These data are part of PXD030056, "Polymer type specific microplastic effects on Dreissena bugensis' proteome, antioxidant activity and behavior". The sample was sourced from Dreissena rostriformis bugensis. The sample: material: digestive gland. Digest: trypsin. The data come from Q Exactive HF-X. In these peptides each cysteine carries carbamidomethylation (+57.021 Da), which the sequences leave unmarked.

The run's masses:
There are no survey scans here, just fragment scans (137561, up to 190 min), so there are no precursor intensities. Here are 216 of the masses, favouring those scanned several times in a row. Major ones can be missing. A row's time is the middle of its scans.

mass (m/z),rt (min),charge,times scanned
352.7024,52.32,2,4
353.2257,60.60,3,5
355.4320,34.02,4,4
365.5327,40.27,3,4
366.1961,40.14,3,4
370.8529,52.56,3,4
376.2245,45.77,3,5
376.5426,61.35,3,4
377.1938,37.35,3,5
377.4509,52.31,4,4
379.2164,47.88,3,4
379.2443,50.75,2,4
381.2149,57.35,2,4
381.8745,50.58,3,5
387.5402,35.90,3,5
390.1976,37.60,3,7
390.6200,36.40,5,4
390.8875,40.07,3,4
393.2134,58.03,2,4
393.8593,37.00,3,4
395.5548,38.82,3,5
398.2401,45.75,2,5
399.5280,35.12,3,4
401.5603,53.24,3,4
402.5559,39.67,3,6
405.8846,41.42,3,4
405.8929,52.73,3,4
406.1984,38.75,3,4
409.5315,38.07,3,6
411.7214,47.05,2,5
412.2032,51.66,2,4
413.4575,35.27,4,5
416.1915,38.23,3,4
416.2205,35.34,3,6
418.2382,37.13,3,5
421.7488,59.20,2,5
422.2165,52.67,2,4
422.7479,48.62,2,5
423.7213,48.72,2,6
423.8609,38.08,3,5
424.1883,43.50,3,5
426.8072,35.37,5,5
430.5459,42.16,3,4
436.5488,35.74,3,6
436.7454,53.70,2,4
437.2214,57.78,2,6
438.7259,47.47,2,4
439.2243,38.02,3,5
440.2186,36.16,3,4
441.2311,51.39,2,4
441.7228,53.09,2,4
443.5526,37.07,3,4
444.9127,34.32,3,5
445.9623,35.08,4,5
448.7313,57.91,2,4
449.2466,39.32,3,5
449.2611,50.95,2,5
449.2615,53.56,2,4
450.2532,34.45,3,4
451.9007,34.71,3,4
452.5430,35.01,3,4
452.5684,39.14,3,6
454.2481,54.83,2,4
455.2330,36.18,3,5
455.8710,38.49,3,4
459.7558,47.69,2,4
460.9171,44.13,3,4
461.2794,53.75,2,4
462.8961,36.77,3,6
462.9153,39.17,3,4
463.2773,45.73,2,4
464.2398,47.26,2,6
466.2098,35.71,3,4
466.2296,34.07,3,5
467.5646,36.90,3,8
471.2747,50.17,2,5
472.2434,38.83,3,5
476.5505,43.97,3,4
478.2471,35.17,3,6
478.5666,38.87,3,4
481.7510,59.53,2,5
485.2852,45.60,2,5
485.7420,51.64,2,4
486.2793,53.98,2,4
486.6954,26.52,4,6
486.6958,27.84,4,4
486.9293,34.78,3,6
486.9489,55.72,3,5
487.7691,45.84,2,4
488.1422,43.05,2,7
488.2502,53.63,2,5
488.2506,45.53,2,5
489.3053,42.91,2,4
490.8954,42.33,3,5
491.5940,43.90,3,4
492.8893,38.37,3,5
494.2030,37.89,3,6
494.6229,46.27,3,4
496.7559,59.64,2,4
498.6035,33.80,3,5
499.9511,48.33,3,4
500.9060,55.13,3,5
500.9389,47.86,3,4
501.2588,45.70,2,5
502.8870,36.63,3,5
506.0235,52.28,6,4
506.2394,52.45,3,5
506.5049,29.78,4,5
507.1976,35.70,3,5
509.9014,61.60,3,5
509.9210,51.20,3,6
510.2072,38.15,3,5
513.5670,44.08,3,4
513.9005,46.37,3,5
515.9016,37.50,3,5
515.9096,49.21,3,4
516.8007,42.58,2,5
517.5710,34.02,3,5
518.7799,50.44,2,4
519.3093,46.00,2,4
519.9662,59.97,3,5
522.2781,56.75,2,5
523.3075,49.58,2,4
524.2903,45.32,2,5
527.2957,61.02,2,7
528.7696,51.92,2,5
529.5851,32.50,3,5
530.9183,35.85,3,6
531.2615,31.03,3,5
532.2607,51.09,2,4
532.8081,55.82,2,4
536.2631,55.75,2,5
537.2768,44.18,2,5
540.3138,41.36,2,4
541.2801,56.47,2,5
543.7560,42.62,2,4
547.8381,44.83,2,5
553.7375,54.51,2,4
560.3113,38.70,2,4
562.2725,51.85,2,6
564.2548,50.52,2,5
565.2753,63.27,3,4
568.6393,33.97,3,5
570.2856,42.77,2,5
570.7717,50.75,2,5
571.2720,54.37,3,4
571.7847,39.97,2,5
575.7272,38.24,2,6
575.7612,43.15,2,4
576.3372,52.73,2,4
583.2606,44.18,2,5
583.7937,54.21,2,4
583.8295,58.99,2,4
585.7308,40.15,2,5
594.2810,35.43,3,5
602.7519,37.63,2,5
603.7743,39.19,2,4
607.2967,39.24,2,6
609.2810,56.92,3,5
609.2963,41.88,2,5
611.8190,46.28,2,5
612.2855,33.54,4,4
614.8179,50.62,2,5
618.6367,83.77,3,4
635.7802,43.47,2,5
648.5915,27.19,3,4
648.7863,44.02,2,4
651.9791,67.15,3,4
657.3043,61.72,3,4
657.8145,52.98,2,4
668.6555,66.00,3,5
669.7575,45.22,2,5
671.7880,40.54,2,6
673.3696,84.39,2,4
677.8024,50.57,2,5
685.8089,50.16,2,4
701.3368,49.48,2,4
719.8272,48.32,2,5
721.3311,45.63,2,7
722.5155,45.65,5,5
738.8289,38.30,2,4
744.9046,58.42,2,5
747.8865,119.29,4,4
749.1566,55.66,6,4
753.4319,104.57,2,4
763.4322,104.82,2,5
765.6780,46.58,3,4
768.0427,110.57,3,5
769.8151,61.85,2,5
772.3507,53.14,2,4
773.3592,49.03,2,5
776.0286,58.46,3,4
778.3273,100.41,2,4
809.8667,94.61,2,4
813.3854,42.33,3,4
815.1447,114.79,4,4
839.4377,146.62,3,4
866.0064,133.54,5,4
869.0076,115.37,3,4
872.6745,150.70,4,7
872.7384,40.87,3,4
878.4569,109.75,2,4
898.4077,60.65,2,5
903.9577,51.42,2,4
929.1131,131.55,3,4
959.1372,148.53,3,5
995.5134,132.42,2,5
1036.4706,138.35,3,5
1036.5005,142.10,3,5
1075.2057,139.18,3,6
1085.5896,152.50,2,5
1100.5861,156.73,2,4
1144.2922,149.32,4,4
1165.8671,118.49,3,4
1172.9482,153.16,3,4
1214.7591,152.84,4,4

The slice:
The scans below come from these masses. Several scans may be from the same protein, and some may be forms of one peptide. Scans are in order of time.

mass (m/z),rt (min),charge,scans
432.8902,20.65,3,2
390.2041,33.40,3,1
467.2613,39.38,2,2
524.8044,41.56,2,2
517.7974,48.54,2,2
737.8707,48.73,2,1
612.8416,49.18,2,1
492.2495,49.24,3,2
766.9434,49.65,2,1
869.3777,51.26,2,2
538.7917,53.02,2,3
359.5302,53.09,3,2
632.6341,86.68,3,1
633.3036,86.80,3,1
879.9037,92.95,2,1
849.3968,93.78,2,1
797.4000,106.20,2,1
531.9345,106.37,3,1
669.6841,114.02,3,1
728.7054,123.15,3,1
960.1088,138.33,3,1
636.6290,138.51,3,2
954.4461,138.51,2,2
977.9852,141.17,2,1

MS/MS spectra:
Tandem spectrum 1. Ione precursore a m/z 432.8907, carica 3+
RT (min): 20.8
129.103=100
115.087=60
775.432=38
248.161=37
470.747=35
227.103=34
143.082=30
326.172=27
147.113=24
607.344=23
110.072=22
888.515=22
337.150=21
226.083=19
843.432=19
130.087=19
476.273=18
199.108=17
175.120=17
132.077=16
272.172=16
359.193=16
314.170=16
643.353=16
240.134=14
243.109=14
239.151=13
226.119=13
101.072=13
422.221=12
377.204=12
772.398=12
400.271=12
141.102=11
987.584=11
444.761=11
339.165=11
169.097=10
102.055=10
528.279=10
Labelled peaks: y1 at 175.120, y2 at 272.172, y3 at 400.271, y5 at 643.353, y6 at 772.398, y7 at 843.432, y7 2+ at 422.221, y8 2+ at 470.747, y8 3+ at 314.170, b2-H2O at 226.083, b3-H2O at 339.165, a1 at 101.072, internal DLP at 326.172, immonium E at 102.055
Likeliest peptide: QDLPAENEKPR (99%)
Protein: Uncharacterized protein (DPMN_113168, A0A9D4KHY8, Dreissena polymorpha)

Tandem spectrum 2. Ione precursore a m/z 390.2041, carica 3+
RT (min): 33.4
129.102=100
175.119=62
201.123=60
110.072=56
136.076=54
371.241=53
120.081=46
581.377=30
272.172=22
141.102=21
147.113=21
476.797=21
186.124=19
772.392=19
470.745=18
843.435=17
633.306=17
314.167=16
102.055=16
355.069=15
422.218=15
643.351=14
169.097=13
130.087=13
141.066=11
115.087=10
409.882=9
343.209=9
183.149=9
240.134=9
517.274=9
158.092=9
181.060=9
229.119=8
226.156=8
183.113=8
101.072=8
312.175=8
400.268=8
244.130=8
Relative to scan 1, the neutral mass is about 128.06 Da lighter. Recurring here: that scan's y2, y3, y5, y6, y7, y7 2+, y8 2+ and y8 3+.
Labelled peaks: y1 at 175.119, y2 at 272.172, y3 at 400.268, y5 at 643.351, y6 at 772.392, y7 at 843.435, y7 2+ at 422.218, y8 2+ at 470.745, y8 3+ at 314.167, b2 at 229.119, y1-NH3 at 158.092, a2 at 201.123, immonium E at 102.055
Likeliest peptide: DLPAENEKPR (99%)
Protein: Uncharacterized protein (DPMN_113168, A0A9D4KHY8, Dreissena polymorpha)

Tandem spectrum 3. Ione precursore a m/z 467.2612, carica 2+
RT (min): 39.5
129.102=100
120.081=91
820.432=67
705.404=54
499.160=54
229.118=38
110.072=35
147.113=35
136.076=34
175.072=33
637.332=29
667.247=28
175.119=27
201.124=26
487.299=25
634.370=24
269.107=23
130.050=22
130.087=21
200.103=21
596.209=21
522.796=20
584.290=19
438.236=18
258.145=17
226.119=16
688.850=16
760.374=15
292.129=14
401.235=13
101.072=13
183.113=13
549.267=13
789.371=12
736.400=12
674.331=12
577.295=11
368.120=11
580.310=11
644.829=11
Labelled peaks: y1 at 147.113, y4 at 487.299, y5 at 634.370, y6 at 705.404, y7 at 820.432, b2 at 229.118, y1-H2O at 129.102, y1-NH3 at 130.087, a2 at 201.124, immonium F at 120.081
Likeliest peptide: IDAFSRPK (99%)
Protein: Uncharacterized protein (DPMN_113168, A0A9D4KHY8, Dreissena polymorpha)

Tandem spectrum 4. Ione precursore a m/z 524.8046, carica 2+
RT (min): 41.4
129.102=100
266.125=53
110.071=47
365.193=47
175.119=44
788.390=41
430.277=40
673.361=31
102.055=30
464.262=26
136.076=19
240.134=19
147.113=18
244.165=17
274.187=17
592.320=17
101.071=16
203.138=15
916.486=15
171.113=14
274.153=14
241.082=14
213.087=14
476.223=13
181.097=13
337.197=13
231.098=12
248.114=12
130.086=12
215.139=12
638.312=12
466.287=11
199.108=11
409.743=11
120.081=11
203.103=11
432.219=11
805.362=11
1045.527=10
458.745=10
Labelled peaks: y2 at 203.138, b2-H2O at 274.153, immonium E at 102.055, immonium Y at 136.076
Likeliest peptide: KYEKPTVLA (40%)
Protein: Uncharacterized protein (DPMN_113168, A0A9D4KHY8, Dreissena polymorpha), if the peptide is right

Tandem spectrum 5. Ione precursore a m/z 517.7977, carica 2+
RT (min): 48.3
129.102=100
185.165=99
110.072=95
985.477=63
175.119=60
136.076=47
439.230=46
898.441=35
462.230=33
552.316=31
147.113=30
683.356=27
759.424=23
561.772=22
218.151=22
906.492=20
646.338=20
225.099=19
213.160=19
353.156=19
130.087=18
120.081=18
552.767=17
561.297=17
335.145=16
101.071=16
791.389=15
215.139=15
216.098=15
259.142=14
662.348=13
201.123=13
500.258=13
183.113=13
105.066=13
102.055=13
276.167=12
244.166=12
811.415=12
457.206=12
Labelled peaks: y1 at 147.113, y2 at 218.151, y6 at 646.338, y7 at 759.424, y8 at 906.492, b2 at 276.167, y1-H2O at 129.102, y1-NH3 at 130.087, y2-NH3 at 201.123, b2-NH3 at 259.142, immonium E at 102.055, immonium F at 120.081
Likeliest peptide: KFLAEVEAK (99%)
Protein: Uncharacterized protein (DPMN_113168, A0A9D4KHY8, Dreissena polymorpha)

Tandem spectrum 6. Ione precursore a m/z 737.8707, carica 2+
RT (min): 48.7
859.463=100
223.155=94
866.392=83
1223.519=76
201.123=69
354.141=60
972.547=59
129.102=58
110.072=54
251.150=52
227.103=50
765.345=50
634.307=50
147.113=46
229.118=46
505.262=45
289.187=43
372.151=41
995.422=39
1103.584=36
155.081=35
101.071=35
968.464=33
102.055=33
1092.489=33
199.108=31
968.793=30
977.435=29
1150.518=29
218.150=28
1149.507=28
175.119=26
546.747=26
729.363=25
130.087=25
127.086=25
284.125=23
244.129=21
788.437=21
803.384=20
Labelled peaks: y1 at 147.113, y7 at 859.463, y8 at 972.547, y9 at 1103.584, b3 at 372.151, y1-H2O at 129.102, y1-NH3 at 130.087, b3-H2O at 354.141, a1 at 102.055, p-NH3 2+ at 729.363, immonium Q at 101.071
Likeliest peptide: ENQMIAQDRLEK (90%)
Protein: Uncharacterized protein (DPMN_113168, A0A9D4KHY8, Dreissena polymorpha)

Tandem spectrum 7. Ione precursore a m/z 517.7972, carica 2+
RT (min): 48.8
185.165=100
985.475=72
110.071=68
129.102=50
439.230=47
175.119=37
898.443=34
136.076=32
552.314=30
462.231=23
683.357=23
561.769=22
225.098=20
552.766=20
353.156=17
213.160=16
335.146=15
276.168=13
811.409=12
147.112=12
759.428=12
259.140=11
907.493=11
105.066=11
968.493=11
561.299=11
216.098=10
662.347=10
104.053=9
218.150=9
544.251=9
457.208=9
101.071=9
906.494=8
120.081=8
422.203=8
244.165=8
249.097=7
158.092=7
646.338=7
Same precursor as scan 5 and at about the same time. The peaks in common include scan 5's b2, y1, y2, y6, y7 and y8.
Labelled peaks: y1 at 147.112, y2 at 218.150, y6 at 646.338, y7 at 759.428, y8 at 906.494, b2 at 276.168, y1-H2O at 129.102, b2-NH3 at 259.140, immonium F at 120.081
Likeliest peptide: KFLAEVEAK (90%)
Protein: Uncharacterized protein (DPMN_113168, A0A9D4KHY8, Dreissena polymorpha)

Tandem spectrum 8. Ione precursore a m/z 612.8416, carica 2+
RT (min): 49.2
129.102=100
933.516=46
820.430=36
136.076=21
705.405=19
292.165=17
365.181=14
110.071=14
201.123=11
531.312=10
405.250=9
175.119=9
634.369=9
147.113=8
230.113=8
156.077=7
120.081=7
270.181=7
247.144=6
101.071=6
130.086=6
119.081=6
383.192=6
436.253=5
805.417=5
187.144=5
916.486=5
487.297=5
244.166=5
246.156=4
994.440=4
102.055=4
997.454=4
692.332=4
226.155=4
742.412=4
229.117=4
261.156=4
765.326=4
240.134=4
Relative to scan 3, the neutral mass is about 291.16 Da heavier. Recurring here: that scan's y1, y4, y5, y6 and y7.
Labelled peaks: y1 at 147.113, y2 at 244.166, y4 at 487.297, y5 at 634.369, y6 at 705.405, y7 at 820.430, y8 at 933.516, y9 2+ at 531.312, b2 at 292.165, b3 at 405.250, y1-H2O at 129.102, y1-NH3 at 130.086, y2-H2O at 226.155, y8-NH3 at 916.486, internal ID-CO at 201.123, internal ID at 229.117, immonium F at 120.081, immonium Y at 136.076
Likeliest peptide: YKIDAFSRPK (99%)
Protein: Uncharacterized protein (DPMN_113168, A0A9D4KHY8, Dreissena polymorpha)

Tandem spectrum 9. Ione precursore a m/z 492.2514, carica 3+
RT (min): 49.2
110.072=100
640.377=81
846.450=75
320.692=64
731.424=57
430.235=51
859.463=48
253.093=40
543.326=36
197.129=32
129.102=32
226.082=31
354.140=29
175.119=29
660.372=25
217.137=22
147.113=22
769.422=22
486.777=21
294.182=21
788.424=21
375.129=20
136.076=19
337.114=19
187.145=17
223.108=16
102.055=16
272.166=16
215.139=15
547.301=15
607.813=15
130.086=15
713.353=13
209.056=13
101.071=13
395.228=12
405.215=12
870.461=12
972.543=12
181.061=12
The same neutral mass as scan 6, at another charge. The peaks in common include scan 6's y1, y7 and y8.
Labelled peaks: y1 at 147.113, y5 at 660.372, y6 at 788.424, y7 at 859.463, y7 2+ at 430.235, y8 at 972.543, y8 2+ at 486.777, y1-H2O at 129.102, y1-NH3 at 130.086, y10-NH3 2+ at 607.813, b2-H2O at 226.082, b3-H2O at 354.140, a1 at 102.055, immonium Q at 101.071
Likeliest peptide: ENQMIAQDRLEK (90%)
Protein: Uncharacterized protein (DPMN_113168, A0A9D4KHY8, Dreissena polymorpha)
Further peaks fit a co-eluting peptide: LTEPPTAVR [z=2] - y1 at 175.119, b2 at 215.139, y5 at 543.326, y6 at 640.377, y7 at 769.422, y8 at 870.461

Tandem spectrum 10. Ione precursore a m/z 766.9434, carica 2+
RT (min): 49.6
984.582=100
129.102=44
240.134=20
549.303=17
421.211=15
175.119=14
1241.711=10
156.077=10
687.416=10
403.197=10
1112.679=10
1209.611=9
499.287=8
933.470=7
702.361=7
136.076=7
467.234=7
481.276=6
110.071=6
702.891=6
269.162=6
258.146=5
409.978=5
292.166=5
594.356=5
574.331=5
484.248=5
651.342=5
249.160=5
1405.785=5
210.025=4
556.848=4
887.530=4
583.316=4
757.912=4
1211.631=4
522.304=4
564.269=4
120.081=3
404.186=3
Labelled peaks: y1 at 175.119, y5 at 574.331, y6 at 687.416, y8 at 887.530, y9 at 984.582, y10 at 1112.679, y10 2+ at 556.848, y11 at 1241.711, y12 2+ at 702.891, b2 at 292.166, b3 at 421.211, b4 at 549.303, b3-H2O at 403.197, b3-NH3 at 404.186, internal EK-H2O at 240.134, internal EK at 258.146, immonium Y at 136.076
Likeliest peptide: KYEKPTVLASQIR (99%)
Protein: Uncharacterized protein (DPMN_113168, A0A9D4KHY8, Dreissena polymorpha)

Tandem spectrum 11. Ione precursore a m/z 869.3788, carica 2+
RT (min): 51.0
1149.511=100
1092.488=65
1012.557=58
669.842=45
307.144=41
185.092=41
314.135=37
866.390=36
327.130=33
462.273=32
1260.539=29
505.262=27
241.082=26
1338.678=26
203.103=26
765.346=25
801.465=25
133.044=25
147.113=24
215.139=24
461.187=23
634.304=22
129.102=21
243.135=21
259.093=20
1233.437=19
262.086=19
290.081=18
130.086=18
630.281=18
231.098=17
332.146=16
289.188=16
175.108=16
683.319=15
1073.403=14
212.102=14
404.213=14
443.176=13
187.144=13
Labelled peaks: y1 at 147.113, y3 at 289.188, y4 at 404.213, y5 at 505.262, y6 at 634.304, y7 at 765.346, y8 at 866.390, y10 at 1092.488, y11 at 1149.511, b2 at 203.103, b3 at 332.146, b4 at 461.187, y1-H2O at 129.102, y1-NH3 at 130.086, y12-NH3 at 1260.539, y12-H2O 2+ at 630.281, b2-H2O at 185.092, b3-H2O at 314.135, b4-H2O at 443.176, a2 at 175.108, internal TE at 231.098, internal EE-H2O at 241.082, internal EE at 259.093
Likeliest peptide: TTEEQGPETMETDAAK (99%)
Protein: Uncharacterized protein (DPMN_113168, A0A9D4KHY8, Dreissena polymorpha)
Further peaks fit a co-eluting peptide: IEGTPNDPNPNKPFAK [z=2] - b2 at 243.135, y4 at 462.273, y7 at 801.465, y9 at 1012.557, y12 at 1338.678

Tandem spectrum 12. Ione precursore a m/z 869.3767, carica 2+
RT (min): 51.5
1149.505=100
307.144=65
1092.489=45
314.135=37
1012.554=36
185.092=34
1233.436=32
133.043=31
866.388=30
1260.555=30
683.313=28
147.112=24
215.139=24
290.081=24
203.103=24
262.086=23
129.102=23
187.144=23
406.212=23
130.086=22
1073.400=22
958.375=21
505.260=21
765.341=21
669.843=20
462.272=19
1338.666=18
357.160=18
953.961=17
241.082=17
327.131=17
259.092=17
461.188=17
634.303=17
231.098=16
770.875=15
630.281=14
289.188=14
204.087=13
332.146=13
The same precursor as scan 11 and at about the same time. Recurring here: scan 11's y1, y3, y5, y6, y7, y8, y10 and y11.
Labelled peaks: y1 at 147.112, y3 at 289.188, y5 at 505.260, y6 at 634.303, y7 at 765.341, y8 at 866.388, y10 at 1092.489, y11 at 1149.505, b2 at 203.103, b3 at 332.146, b4 at 461.188, y1-H2O at 129.102, y1-NH3 at 130.086, y12-NH3 at 1260.555, y12-H2O 2+ at 630.281, b2-H2O at 185.092, b3-H2O at 314.135, internal TE at 231.098, internal EE-H2O at 241.082, internal EE at 259.092
Likeliest peptide: TTEEQGPETMETDAAK (99%)
Protein: Uncharacterized protein (DPMN_113168, A0A9D4KHY8, Dreissena polymorpha)

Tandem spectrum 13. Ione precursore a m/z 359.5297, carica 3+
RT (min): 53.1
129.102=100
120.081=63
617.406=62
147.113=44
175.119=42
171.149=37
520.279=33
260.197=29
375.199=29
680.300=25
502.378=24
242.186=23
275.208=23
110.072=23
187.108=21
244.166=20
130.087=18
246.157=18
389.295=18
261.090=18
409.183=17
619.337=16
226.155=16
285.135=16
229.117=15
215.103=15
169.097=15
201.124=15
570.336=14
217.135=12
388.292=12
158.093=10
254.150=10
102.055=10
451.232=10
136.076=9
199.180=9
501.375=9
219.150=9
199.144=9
Labelled peaks: y1 at 175.119, y2 at 246.157, y3 at 375.199, y1-NH3 at 158.093, b3-H2O 2+ at 169.097, immonium E at 102.055, immonium F at 120.081
Likeliest peptide: KEPFSIEAR (90%)
Protein: Uncharacterized protein (DPMN_113168, A0A9D4KHY8, Dreissena polymorpha)

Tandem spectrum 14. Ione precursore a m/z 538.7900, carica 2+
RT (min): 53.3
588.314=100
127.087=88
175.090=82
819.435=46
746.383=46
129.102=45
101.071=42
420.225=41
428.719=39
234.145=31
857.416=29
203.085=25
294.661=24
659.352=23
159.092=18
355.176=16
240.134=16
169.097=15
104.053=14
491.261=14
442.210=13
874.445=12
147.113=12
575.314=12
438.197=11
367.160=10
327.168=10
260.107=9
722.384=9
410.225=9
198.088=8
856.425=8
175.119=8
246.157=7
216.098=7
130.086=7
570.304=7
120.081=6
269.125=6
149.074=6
Labelled peaks: y1 at 175.119, y2 at 246.157, y5 at 575.314, y6 at 722.384, y7 at 819.435, y7 2+ at 410.225, b2-H2O at 240.134, immonium F at 120.081
Likeliest peptide: KEPFSIEAR (90%)
Protein: Uncharacterized protein (DPMN_113168, A0A9D4KHY8, Dreissena polymorpha)
Further peaks fit a co-eluting peptide: AMQSAPAWSK [z=2] - y1 at 147.113, b2 at 203.085, y2 at 234.145, y3 at 420.225, y4 at 491.261, y5 at 588.314, y6 at 659.352, y7 at 746.383, y8 at 874.445

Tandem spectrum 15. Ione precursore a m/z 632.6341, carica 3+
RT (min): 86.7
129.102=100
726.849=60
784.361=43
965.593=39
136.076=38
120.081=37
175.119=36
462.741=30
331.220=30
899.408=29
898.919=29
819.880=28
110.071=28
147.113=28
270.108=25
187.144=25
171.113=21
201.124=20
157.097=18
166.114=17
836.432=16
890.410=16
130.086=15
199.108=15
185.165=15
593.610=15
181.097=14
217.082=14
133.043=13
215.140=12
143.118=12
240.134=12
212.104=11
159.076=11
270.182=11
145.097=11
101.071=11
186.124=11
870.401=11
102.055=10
Labelled peaks: y1 at 175.119, y2 at 331.220, y2 2+ at 166.114, y7 2+ at 462.741, y12 2+ at 726.849, y13 2+ at 784.361, y14 2+ at 819.880, y15 2+ at 870.401, y16 2+ at 898.919, b2 at 157.097, y16-NH3 2+ at 890.410, b3-H2O at 240.134, a2 at 129.102, internal GT at 159.076, internal DT at 217.082, immonium E at 102.055, immonium F at 120.081
Likeliest peptide: VGTADGNEIDTMFVDRR (99%)
Protein: AB hydrolase-1 domain-containing protein (DPMN_023489, A0A9D4RBU0, Dreissena polymorpha)

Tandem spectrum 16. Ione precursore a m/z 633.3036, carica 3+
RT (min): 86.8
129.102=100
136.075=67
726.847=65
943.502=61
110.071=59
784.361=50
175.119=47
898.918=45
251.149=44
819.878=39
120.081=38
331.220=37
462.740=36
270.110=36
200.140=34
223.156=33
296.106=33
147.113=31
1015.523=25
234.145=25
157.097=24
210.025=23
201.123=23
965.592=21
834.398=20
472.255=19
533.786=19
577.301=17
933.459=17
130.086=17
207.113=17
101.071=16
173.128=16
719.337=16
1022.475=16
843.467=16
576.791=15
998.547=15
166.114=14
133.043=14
Labelled peaks: y1 at 175.119, y2 at 331.220, y2 2+ at 166.114, y7 2+ at 462.740, y9 2+ at 576.791, y12 2+ at 726.847, y13 2+ at 784.361, y14 2+ at 819.878, y16 2+ at 898.918, b2 at 157.097, y8-NH3 at 1022.475, a2 at 129.102, immonium F at 120.081
Likeliest peptide: VGTADGNEIDTMFVDRR selected as M+2 (99%)
Protein: AB hydrolase-1 domain-containing protein (DPMN_023489, A0A9D4RBU0, Dreissena polymorpha)

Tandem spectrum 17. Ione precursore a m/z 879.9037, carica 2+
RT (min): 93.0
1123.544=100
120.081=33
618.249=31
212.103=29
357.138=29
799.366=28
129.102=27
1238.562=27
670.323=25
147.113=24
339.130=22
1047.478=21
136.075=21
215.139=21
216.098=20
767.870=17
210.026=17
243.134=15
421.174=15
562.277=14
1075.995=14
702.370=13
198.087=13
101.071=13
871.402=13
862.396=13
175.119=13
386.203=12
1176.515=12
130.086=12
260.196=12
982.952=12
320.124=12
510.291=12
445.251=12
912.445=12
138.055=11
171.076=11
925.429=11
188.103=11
Labelled peaks: y1 at 147.113, y2 at 260.196, y4 at 510.291, y5 at 670.323, y6 at 799.366, y7 at 912.445, y9 at 1123.544, y9 2+ at 562.277, y10 at 1238.562, b2 at 216.098, y1-H2O at 129.102, y1-NH3 at 130.086, b2-H2O at 198.087, b4-NH3 at 357.138, b6-H2O at 618.249, a1 at 101.071, a2 at 188.103, internal PN at 212.103, internal IE-CO at 215.139, internal IE at 243.134, internal GFD at 320.124, internal TGFD at 421.174, immonium F at 120.081, immonium Y at 136.075
Likeliest peptide: QSTGFDPNIECSYIK (99%)
Protein: Uncharacterized protein (DPMN_126213, A0A9D4GWN7, Dreissena polymorpha)

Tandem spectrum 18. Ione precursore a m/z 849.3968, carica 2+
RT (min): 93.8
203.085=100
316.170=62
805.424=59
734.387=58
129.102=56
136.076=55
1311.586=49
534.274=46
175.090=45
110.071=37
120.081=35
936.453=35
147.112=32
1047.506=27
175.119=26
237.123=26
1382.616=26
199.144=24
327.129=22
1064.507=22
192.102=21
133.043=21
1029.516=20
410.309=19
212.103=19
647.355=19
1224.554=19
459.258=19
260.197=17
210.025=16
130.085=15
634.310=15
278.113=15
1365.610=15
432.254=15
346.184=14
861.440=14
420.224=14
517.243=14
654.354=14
Labelled peaks: y1 at 147.112, y2 at 260.197, y3 at 420.224, y4 at 534.274, y5 at 647.355, y6 at 734.387, y7 at 805.424, y8 at 936.453, y10 at 1224.554, y11 at 1311.586, y12 at 1382.616, b2 at 203.085, b3 at 316.170, y1-H2O at 129.102, y1-NH3 at 130.085, y4-NH3 at 517.243, y9-NH3 at 1047.506, y12-NH3 at 1365.610, a2 at 175.090, immonium C(cam) at 133.043
Likeliest peptide: AMIASCQMASLNCLK (99%)
Protein: Uncharacterized protein (DPMN_113168, A0A9D4KHY8, Dreissena polymorpha)

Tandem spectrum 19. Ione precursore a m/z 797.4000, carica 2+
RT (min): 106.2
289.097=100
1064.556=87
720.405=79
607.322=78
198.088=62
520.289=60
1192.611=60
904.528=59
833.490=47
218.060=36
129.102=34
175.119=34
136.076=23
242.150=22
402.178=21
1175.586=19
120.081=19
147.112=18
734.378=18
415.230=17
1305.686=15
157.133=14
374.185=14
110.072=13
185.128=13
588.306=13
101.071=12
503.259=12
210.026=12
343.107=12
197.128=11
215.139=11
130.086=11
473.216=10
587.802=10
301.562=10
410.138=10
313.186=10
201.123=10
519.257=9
Labelled peaks: y1 at 175.119, y4 at 520.289, y5 at 607.322, y6 at 720.405, y7 at 833.490, y8 at 904.528, y9 at 1064.556, y10 at 1192.611, y11 at 1305.686, b2 at 218.060, b3 at 289.097, b4 at 402.178, y4-NH3 at 503.259, y10-NH3 at 1175.586, y10-H2O 2+ at 587.802, a4 at 374.185, internal AL-CO at 157.133, internal AL at 185.128, internal LS at 201.123, internal LQ at 242.150, internal ALQ at 313.186, internal CALQ at 473.216, immonium Q at 101.071, immonium F at 120.081, y10-H2O 2+ iso1 at 588.306
Likeliest peptide: GCALQCAILSPTFR (99%)
Protein: Uncharacterized protein (DPMN_113168, A0A9D4KHY8, Dreissena polymorpha)

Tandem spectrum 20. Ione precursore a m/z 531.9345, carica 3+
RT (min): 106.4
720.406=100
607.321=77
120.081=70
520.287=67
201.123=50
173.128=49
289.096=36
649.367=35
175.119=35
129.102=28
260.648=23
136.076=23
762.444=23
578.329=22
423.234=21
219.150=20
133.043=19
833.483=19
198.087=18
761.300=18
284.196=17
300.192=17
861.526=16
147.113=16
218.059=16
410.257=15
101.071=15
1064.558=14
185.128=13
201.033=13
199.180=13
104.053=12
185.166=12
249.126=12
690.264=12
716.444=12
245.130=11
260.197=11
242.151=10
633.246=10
Same neutral mass as scan 19, in a different charge state and at about the same time. Shared peaks include scan 19's b2, b3, y1, y4, y5, y6, y7 and y9.
Labelled peaks: y1 at 175.119, y3 at 423.234, y4 at 520.287, y4 2+ at 260.648, y5 at 607.321, y6 at 720.406, y7 at 833.483, y9 at 1064.558, b2 at 218.059, b3 at 289.096, b6 at 690.264, b7 at 761.300, internal LS-CO at 173.128, internal AL at 185.128, internal LS at 201.123, internal LQ at 242.151, immonium Q at 101.071, immonium F at 120.081, immonium C(cam) at 133.043
Likeliest peptide: GCALQCAILSPTFR (99%)
Protein: Uncharacterized protein (DPMN_113168, A0A9D4KHY8, Dreissena polymorpha)

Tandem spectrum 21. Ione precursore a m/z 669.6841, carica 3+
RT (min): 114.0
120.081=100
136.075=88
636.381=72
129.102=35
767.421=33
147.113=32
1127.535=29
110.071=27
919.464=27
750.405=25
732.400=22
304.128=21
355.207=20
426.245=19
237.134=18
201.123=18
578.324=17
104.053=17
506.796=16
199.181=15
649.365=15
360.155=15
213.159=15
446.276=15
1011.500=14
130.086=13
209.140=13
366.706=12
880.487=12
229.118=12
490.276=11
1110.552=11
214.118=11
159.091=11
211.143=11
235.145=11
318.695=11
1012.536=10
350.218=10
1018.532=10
Labelled peaks: y1 at 147.113, y3 at 355.207, y4 at 426.245, y6 at 636.381, y6 2+ at 318.695, y7 at 767.421, y10 at 1110.552, b2 at 237.134, b3 at 350.218, b5 at 578.324, b6 at 649.365, b7 at 750.405, b10 at 1127.535, y1-H2O at 129.102, y1-NH3 at 130.086, y2-NH3 at 201.123, b7-H2O at 732.400, b7-H2O 2+ at 366.706, a2 at 209.140, internal PL at 211.143, internal VI at 213.159, internal LD at 229.118, internal DIM at 360.155, internal PLAHA at 490.276, immonium M at 104.053, immonium H at 110.071, immonium F at 120.081
Likeliest peptide: HVILDATFDDIMPLAHAK (99%)
Protein: AB hydrolase-1 domain-containing protein (DPMN_023489, A0A9D4RBU0, Dreissena polymorpha)

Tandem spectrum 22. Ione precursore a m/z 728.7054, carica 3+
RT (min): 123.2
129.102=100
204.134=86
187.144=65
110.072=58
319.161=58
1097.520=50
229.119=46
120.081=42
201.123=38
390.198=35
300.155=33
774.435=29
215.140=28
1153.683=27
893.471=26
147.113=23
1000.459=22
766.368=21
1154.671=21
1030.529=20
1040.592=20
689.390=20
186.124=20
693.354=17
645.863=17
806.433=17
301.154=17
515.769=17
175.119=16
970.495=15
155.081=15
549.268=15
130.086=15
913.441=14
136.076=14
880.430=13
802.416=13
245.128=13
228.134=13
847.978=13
Labelled peaks: y1 at 175.119, y6 at 766.368, y7 at 913.441, y8 at 1000.459, y9 at 1097.520, y9 2+ at 549.268, b7 at 802.416, y5-H2O 2+ at 301.154, b9-H2O at 970.495, immonium F at 120.081
Likeliest peptide: TKVVDCVVSVPSFFTDVER (90%)
Protein: Uncharacterized protein (DPMN_113168, A0A9D4KHY8, Dreissena polymorpha)

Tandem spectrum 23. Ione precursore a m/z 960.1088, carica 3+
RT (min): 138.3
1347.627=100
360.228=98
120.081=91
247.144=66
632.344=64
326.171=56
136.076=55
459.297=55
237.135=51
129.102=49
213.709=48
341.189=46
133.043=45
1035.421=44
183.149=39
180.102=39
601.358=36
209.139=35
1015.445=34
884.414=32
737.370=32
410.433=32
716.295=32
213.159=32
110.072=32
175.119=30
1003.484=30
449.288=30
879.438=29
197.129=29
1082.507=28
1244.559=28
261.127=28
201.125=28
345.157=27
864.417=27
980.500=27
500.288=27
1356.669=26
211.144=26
Labelled peaks: y3 at 341.189, y8 at 884.414, y9 at 1015.445, b2 at 261.127, b9 at 1003.484, y1-H2O at 129.102, b2-CH4SO at 197.129, immonium H at 110.072, immonium F at 120.081, immonium C(cam) at 133.043
Likeliest peptide: LM(ox)SANTQQIPLDVECFMDDVDVHGK (60%)
Protein: Uncharacterized protein (DPMN_113168, A0A9D4KHY8, Dreissena polymorpha), if the peptide is right

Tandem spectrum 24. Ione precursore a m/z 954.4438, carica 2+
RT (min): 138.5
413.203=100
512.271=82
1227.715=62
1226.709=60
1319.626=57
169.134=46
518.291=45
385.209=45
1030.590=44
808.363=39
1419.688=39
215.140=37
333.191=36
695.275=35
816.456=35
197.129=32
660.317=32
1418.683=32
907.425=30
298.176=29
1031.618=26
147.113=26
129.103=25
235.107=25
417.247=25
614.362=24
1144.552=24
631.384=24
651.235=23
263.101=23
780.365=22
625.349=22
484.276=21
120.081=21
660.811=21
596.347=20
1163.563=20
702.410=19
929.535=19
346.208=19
Labelled peaks: y1 at 147.113, y2 at 333.191, y6 at 780.365, y9 at 1144.552, b2 at 263.101, b5 at 651.235, y1-H2O at 129.103, a2 at 235.107, immonium F at 120.081
Likeliest peptide: DFDCLIINHFANDWK (90%)
Protein: Uncharacterized protein (DPMN_113168, A0A9D4KHY8, Dreissena polymorpha)

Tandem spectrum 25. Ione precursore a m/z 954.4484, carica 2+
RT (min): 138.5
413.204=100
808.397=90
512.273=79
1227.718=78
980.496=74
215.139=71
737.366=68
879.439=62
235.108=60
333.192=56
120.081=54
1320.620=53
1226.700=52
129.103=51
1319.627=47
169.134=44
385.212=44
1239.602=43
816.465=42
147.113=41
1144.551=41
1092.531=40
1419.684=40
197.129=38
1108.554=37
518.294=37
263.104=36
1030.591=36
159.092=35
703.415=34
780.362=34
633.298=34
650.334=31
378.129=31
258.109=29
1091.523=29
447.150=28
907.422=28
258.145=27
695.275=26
The same precursor as scan 24 and at about the same time. The peaks in common include scan 24's b2, y1, y2, y6 and y9.
Labelled peaks: y1 at 147.113, y2 at 333.192, y5 at 633.298, y6 at 780.362, y9 at 1144.551, b2 at 263.104, b3 at 378.129, y1-H2O at 129.103, a2 at 235.108, immonium F at 120.081, immonium W at 159.092
Likeliest peptide: DFDCLIINHFANDWK (90%)
Protein: Uncharacterized protein (DPMN_113168, A0A9D4KHY8, Dreissena polymorpha)
Further peaks fit a co-eluting peptide: EKLCYVALDFEQEMQTAASSSSLEK [z=3] - b2 at 258.145, y6 at 650.334, y7 at 737.366, y9 at 879.439, b9 at 1092.531, y11 at 1108.554, b10 at 1239.602

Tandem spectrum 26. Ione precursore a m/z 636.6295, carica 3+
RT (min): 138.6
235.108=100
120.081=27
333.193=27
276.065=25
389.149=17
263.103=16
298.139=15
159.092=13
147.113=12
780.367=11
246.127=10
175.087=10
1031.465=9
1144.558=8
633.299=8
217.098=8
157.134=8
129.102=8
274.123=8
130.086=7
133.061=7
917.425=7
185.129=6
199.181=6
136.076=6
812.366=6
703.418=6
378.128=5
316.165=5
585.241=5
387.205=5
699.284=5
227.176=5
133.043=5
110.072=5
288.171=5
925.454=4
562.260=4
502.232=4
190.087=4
The same neutral mass as scan 24, in a different charge state and at about the same time. Shared peaks include scan 24's b2, y1, y2, y6 and y9.
Labelled peaks: y1 at 147.113, y2 at 333.193, y4 at 562.260, y5 at 633.299, y6 at 780.367, y7 at 917.425, y8 at 1031.465, y9 at 1144.558, b2 at 263.103, b3 at 378.128, y1-H2O at 129.102, y1-NH3 at 130.086, y2-NH3 at 316.165, a2 at 235.108, internal LI-CO at 199.181, internal LI at 227.176, internal CL-CO at 246.127, internal CL at 274.123, internal DC at 276.065, internal CLI at 387.205, internal DCL at 389.149, internal DCLI at 502.232, immonium H at 110.072, immonium F at 120.081, immonium C(cam) at 133.043, immonium W at 159.092
Likeliest peptide: DFDCLIINHFANDWK (99%)
Protein: Uncharacterized protein (DPMN_113168, A0A9D4KHY8, Dreissena polymorpha)

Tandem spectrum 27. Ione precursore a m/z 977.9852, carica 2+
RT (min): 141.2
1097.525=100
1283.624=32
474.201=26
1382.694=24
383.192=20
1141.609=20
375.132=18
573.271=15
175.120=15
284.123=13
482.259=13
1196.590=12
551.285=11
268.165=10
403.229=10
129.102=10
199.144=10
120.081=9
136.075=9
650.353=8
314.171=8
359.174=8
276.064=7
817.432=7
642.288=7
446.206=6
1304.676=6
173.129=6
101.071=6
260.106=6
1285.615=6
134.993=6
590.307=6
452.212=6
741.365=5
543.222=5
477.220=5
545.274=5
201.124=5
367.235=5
Compared with scan 22, this peptide measures about 229.14 Da lighter. The peaks in common include that scan's y1 and y9. Shifted by that mass: that scan's b7 to 573.271 (b5 here).
Labelled peaks: y1 at 175.120, y3 at 403.229, y9 at 1097.525, y10 at 1196.590, y11 at 1283.624, y12 at 1382.694, b2 at 199.144, b3 at 314.171, b4 at 474.201, b5 at 573.271, b7-H2O at 741.365, a4 at 446.206, a5 at 545.274, internal CV at 260.106, internal DC at 276.064, internal CVV at 359.174, internal VDC at 375.132, immonium F at 120.081
Likeliest peptide: VVDCVVSVPSFFTDVER (99%)
Protein: Uncharacterized protein (DPMN_113168, A0A9D4KHY8, Dreissena polymorpha)

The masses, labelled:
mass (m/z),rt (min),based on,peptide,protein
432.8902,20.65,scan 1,QDLPAENEKPR,Uncharacterized protein (A0A9D4KHY8)
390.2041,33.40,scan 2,DLPAENEKPR,Uncharacterized protein (A0A9D4KHY8)
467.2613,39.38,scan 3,IDAFSRPK,Uncharacterized protein (A0A9D4KHY8)
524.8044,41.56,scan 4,KYEKPTVLA (only a guess),"Uncharacterized protein (A0A9D4KHY8), if the peptide is right"
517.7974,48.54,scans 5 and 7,KFLAEVEAK,Uncharacterized protein (A0A9D4KHY8)
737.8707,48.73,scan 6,ENQMIAQDRLEK,Uncharacterized protein (A0A9D4KHY8)
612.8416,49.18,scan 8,YKIDAFSRPK,Uncharacterized protein (A0A9D4KHY8)
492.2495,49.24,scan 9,ENQMIAQDRLEK,Uncharacterized protein (A0A9D4KHY8)
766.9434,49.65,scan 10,KYEKPTVLASQIR,Uncharacterized protein (A0A9D4KHY8)
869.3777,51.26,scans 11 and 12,TTEEQGPETMETDAAK,Uncharacterized protein (A0A9D4KHY8)
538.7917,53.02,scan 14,KEPFSIEAR,Uncharacterized protein (A0A9D4KHY8)
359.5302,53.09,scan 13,KEPFSIEAR,Uncharacterized protein (A0A9D4KHY8)
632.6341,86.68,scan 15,VGTADGNEIDTMFVDRR,AB hydrolase-1 domain-containing protein (A0A9D4RBU0)
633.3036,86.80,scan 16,VGTADGNEIDTMFVDRR selected as M+2,AB hydrolase-1 domain-containing protein (A0A9D4RBU0)
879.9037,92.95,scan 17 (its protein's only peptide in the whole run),QSTGFDPNIECSYIK,Uncharacterized protein (A0A9D4GWN7) (rests on one peptide)
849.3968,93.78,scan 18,AMIASCQMASLNCLK,Uncharacterized protein (A0A9D4KHY8)
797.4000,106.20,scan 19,GCALQCAILSPTFR,Uncharacterized protein (A0A9D4KHY8)
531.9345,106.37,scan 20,GCALQCAILSPTFR,Uncharacterized protein (A0A9D4KHY8)
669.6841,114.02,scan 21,HVILDATFDDIMPLAHAK,AB hydrolase-1 domain-containing protein (A0A9D4RBU0)
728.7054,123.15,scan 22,TKVVDCVVSVPSFFTDVER,Uncharacterized protein (A0A9D4KHY8)
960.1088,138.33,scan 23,LM(ox)SANTQQIPLDVECFMDDVDVHGK (uncertain),"Uncharacterized protein (A0A9D4KHY8), if the peptide is right"
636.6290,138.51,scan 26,DFDCLIINHFANDWK,Uncharacterized protein (A0A9D4KHY8)
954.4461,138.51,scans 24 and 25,DFDCLIINHFANDWK,Uncharacterized protein (A0A9D4KHY8)
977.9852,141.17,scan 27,VVDCVVSVPSFFTDVER,Uncharacterized protein (A0A9D4KHY8)

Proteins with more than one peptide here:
- Scans 1, 2, 3, 5, 6, 7, 8, 9, 10, 11, 12, 13, 14, 18, 19, 20, 22, 24, 25, 26 and 27: 14 peptides of Uncharacterized protein (DPMN_113168, A0A9D4KHY8, Dreissena polymorpha). These scans cover residues 137-155, 157-171, 188-198, 237-251, 254-263, 377-390, 439-447, 508-523, 616-627, 726-734 and 772-784 of its 855 residues. Scans 4 and 23 may belong here too.
- Scans 15, 16 and 21: 2 peptides of AB hydrolase-1 domain-containing protein (DPMN_023489, A0A9D4RBU0, Dreissena polymorpha). These scans cover residues 36-52 and 155-172 of its 342 residues.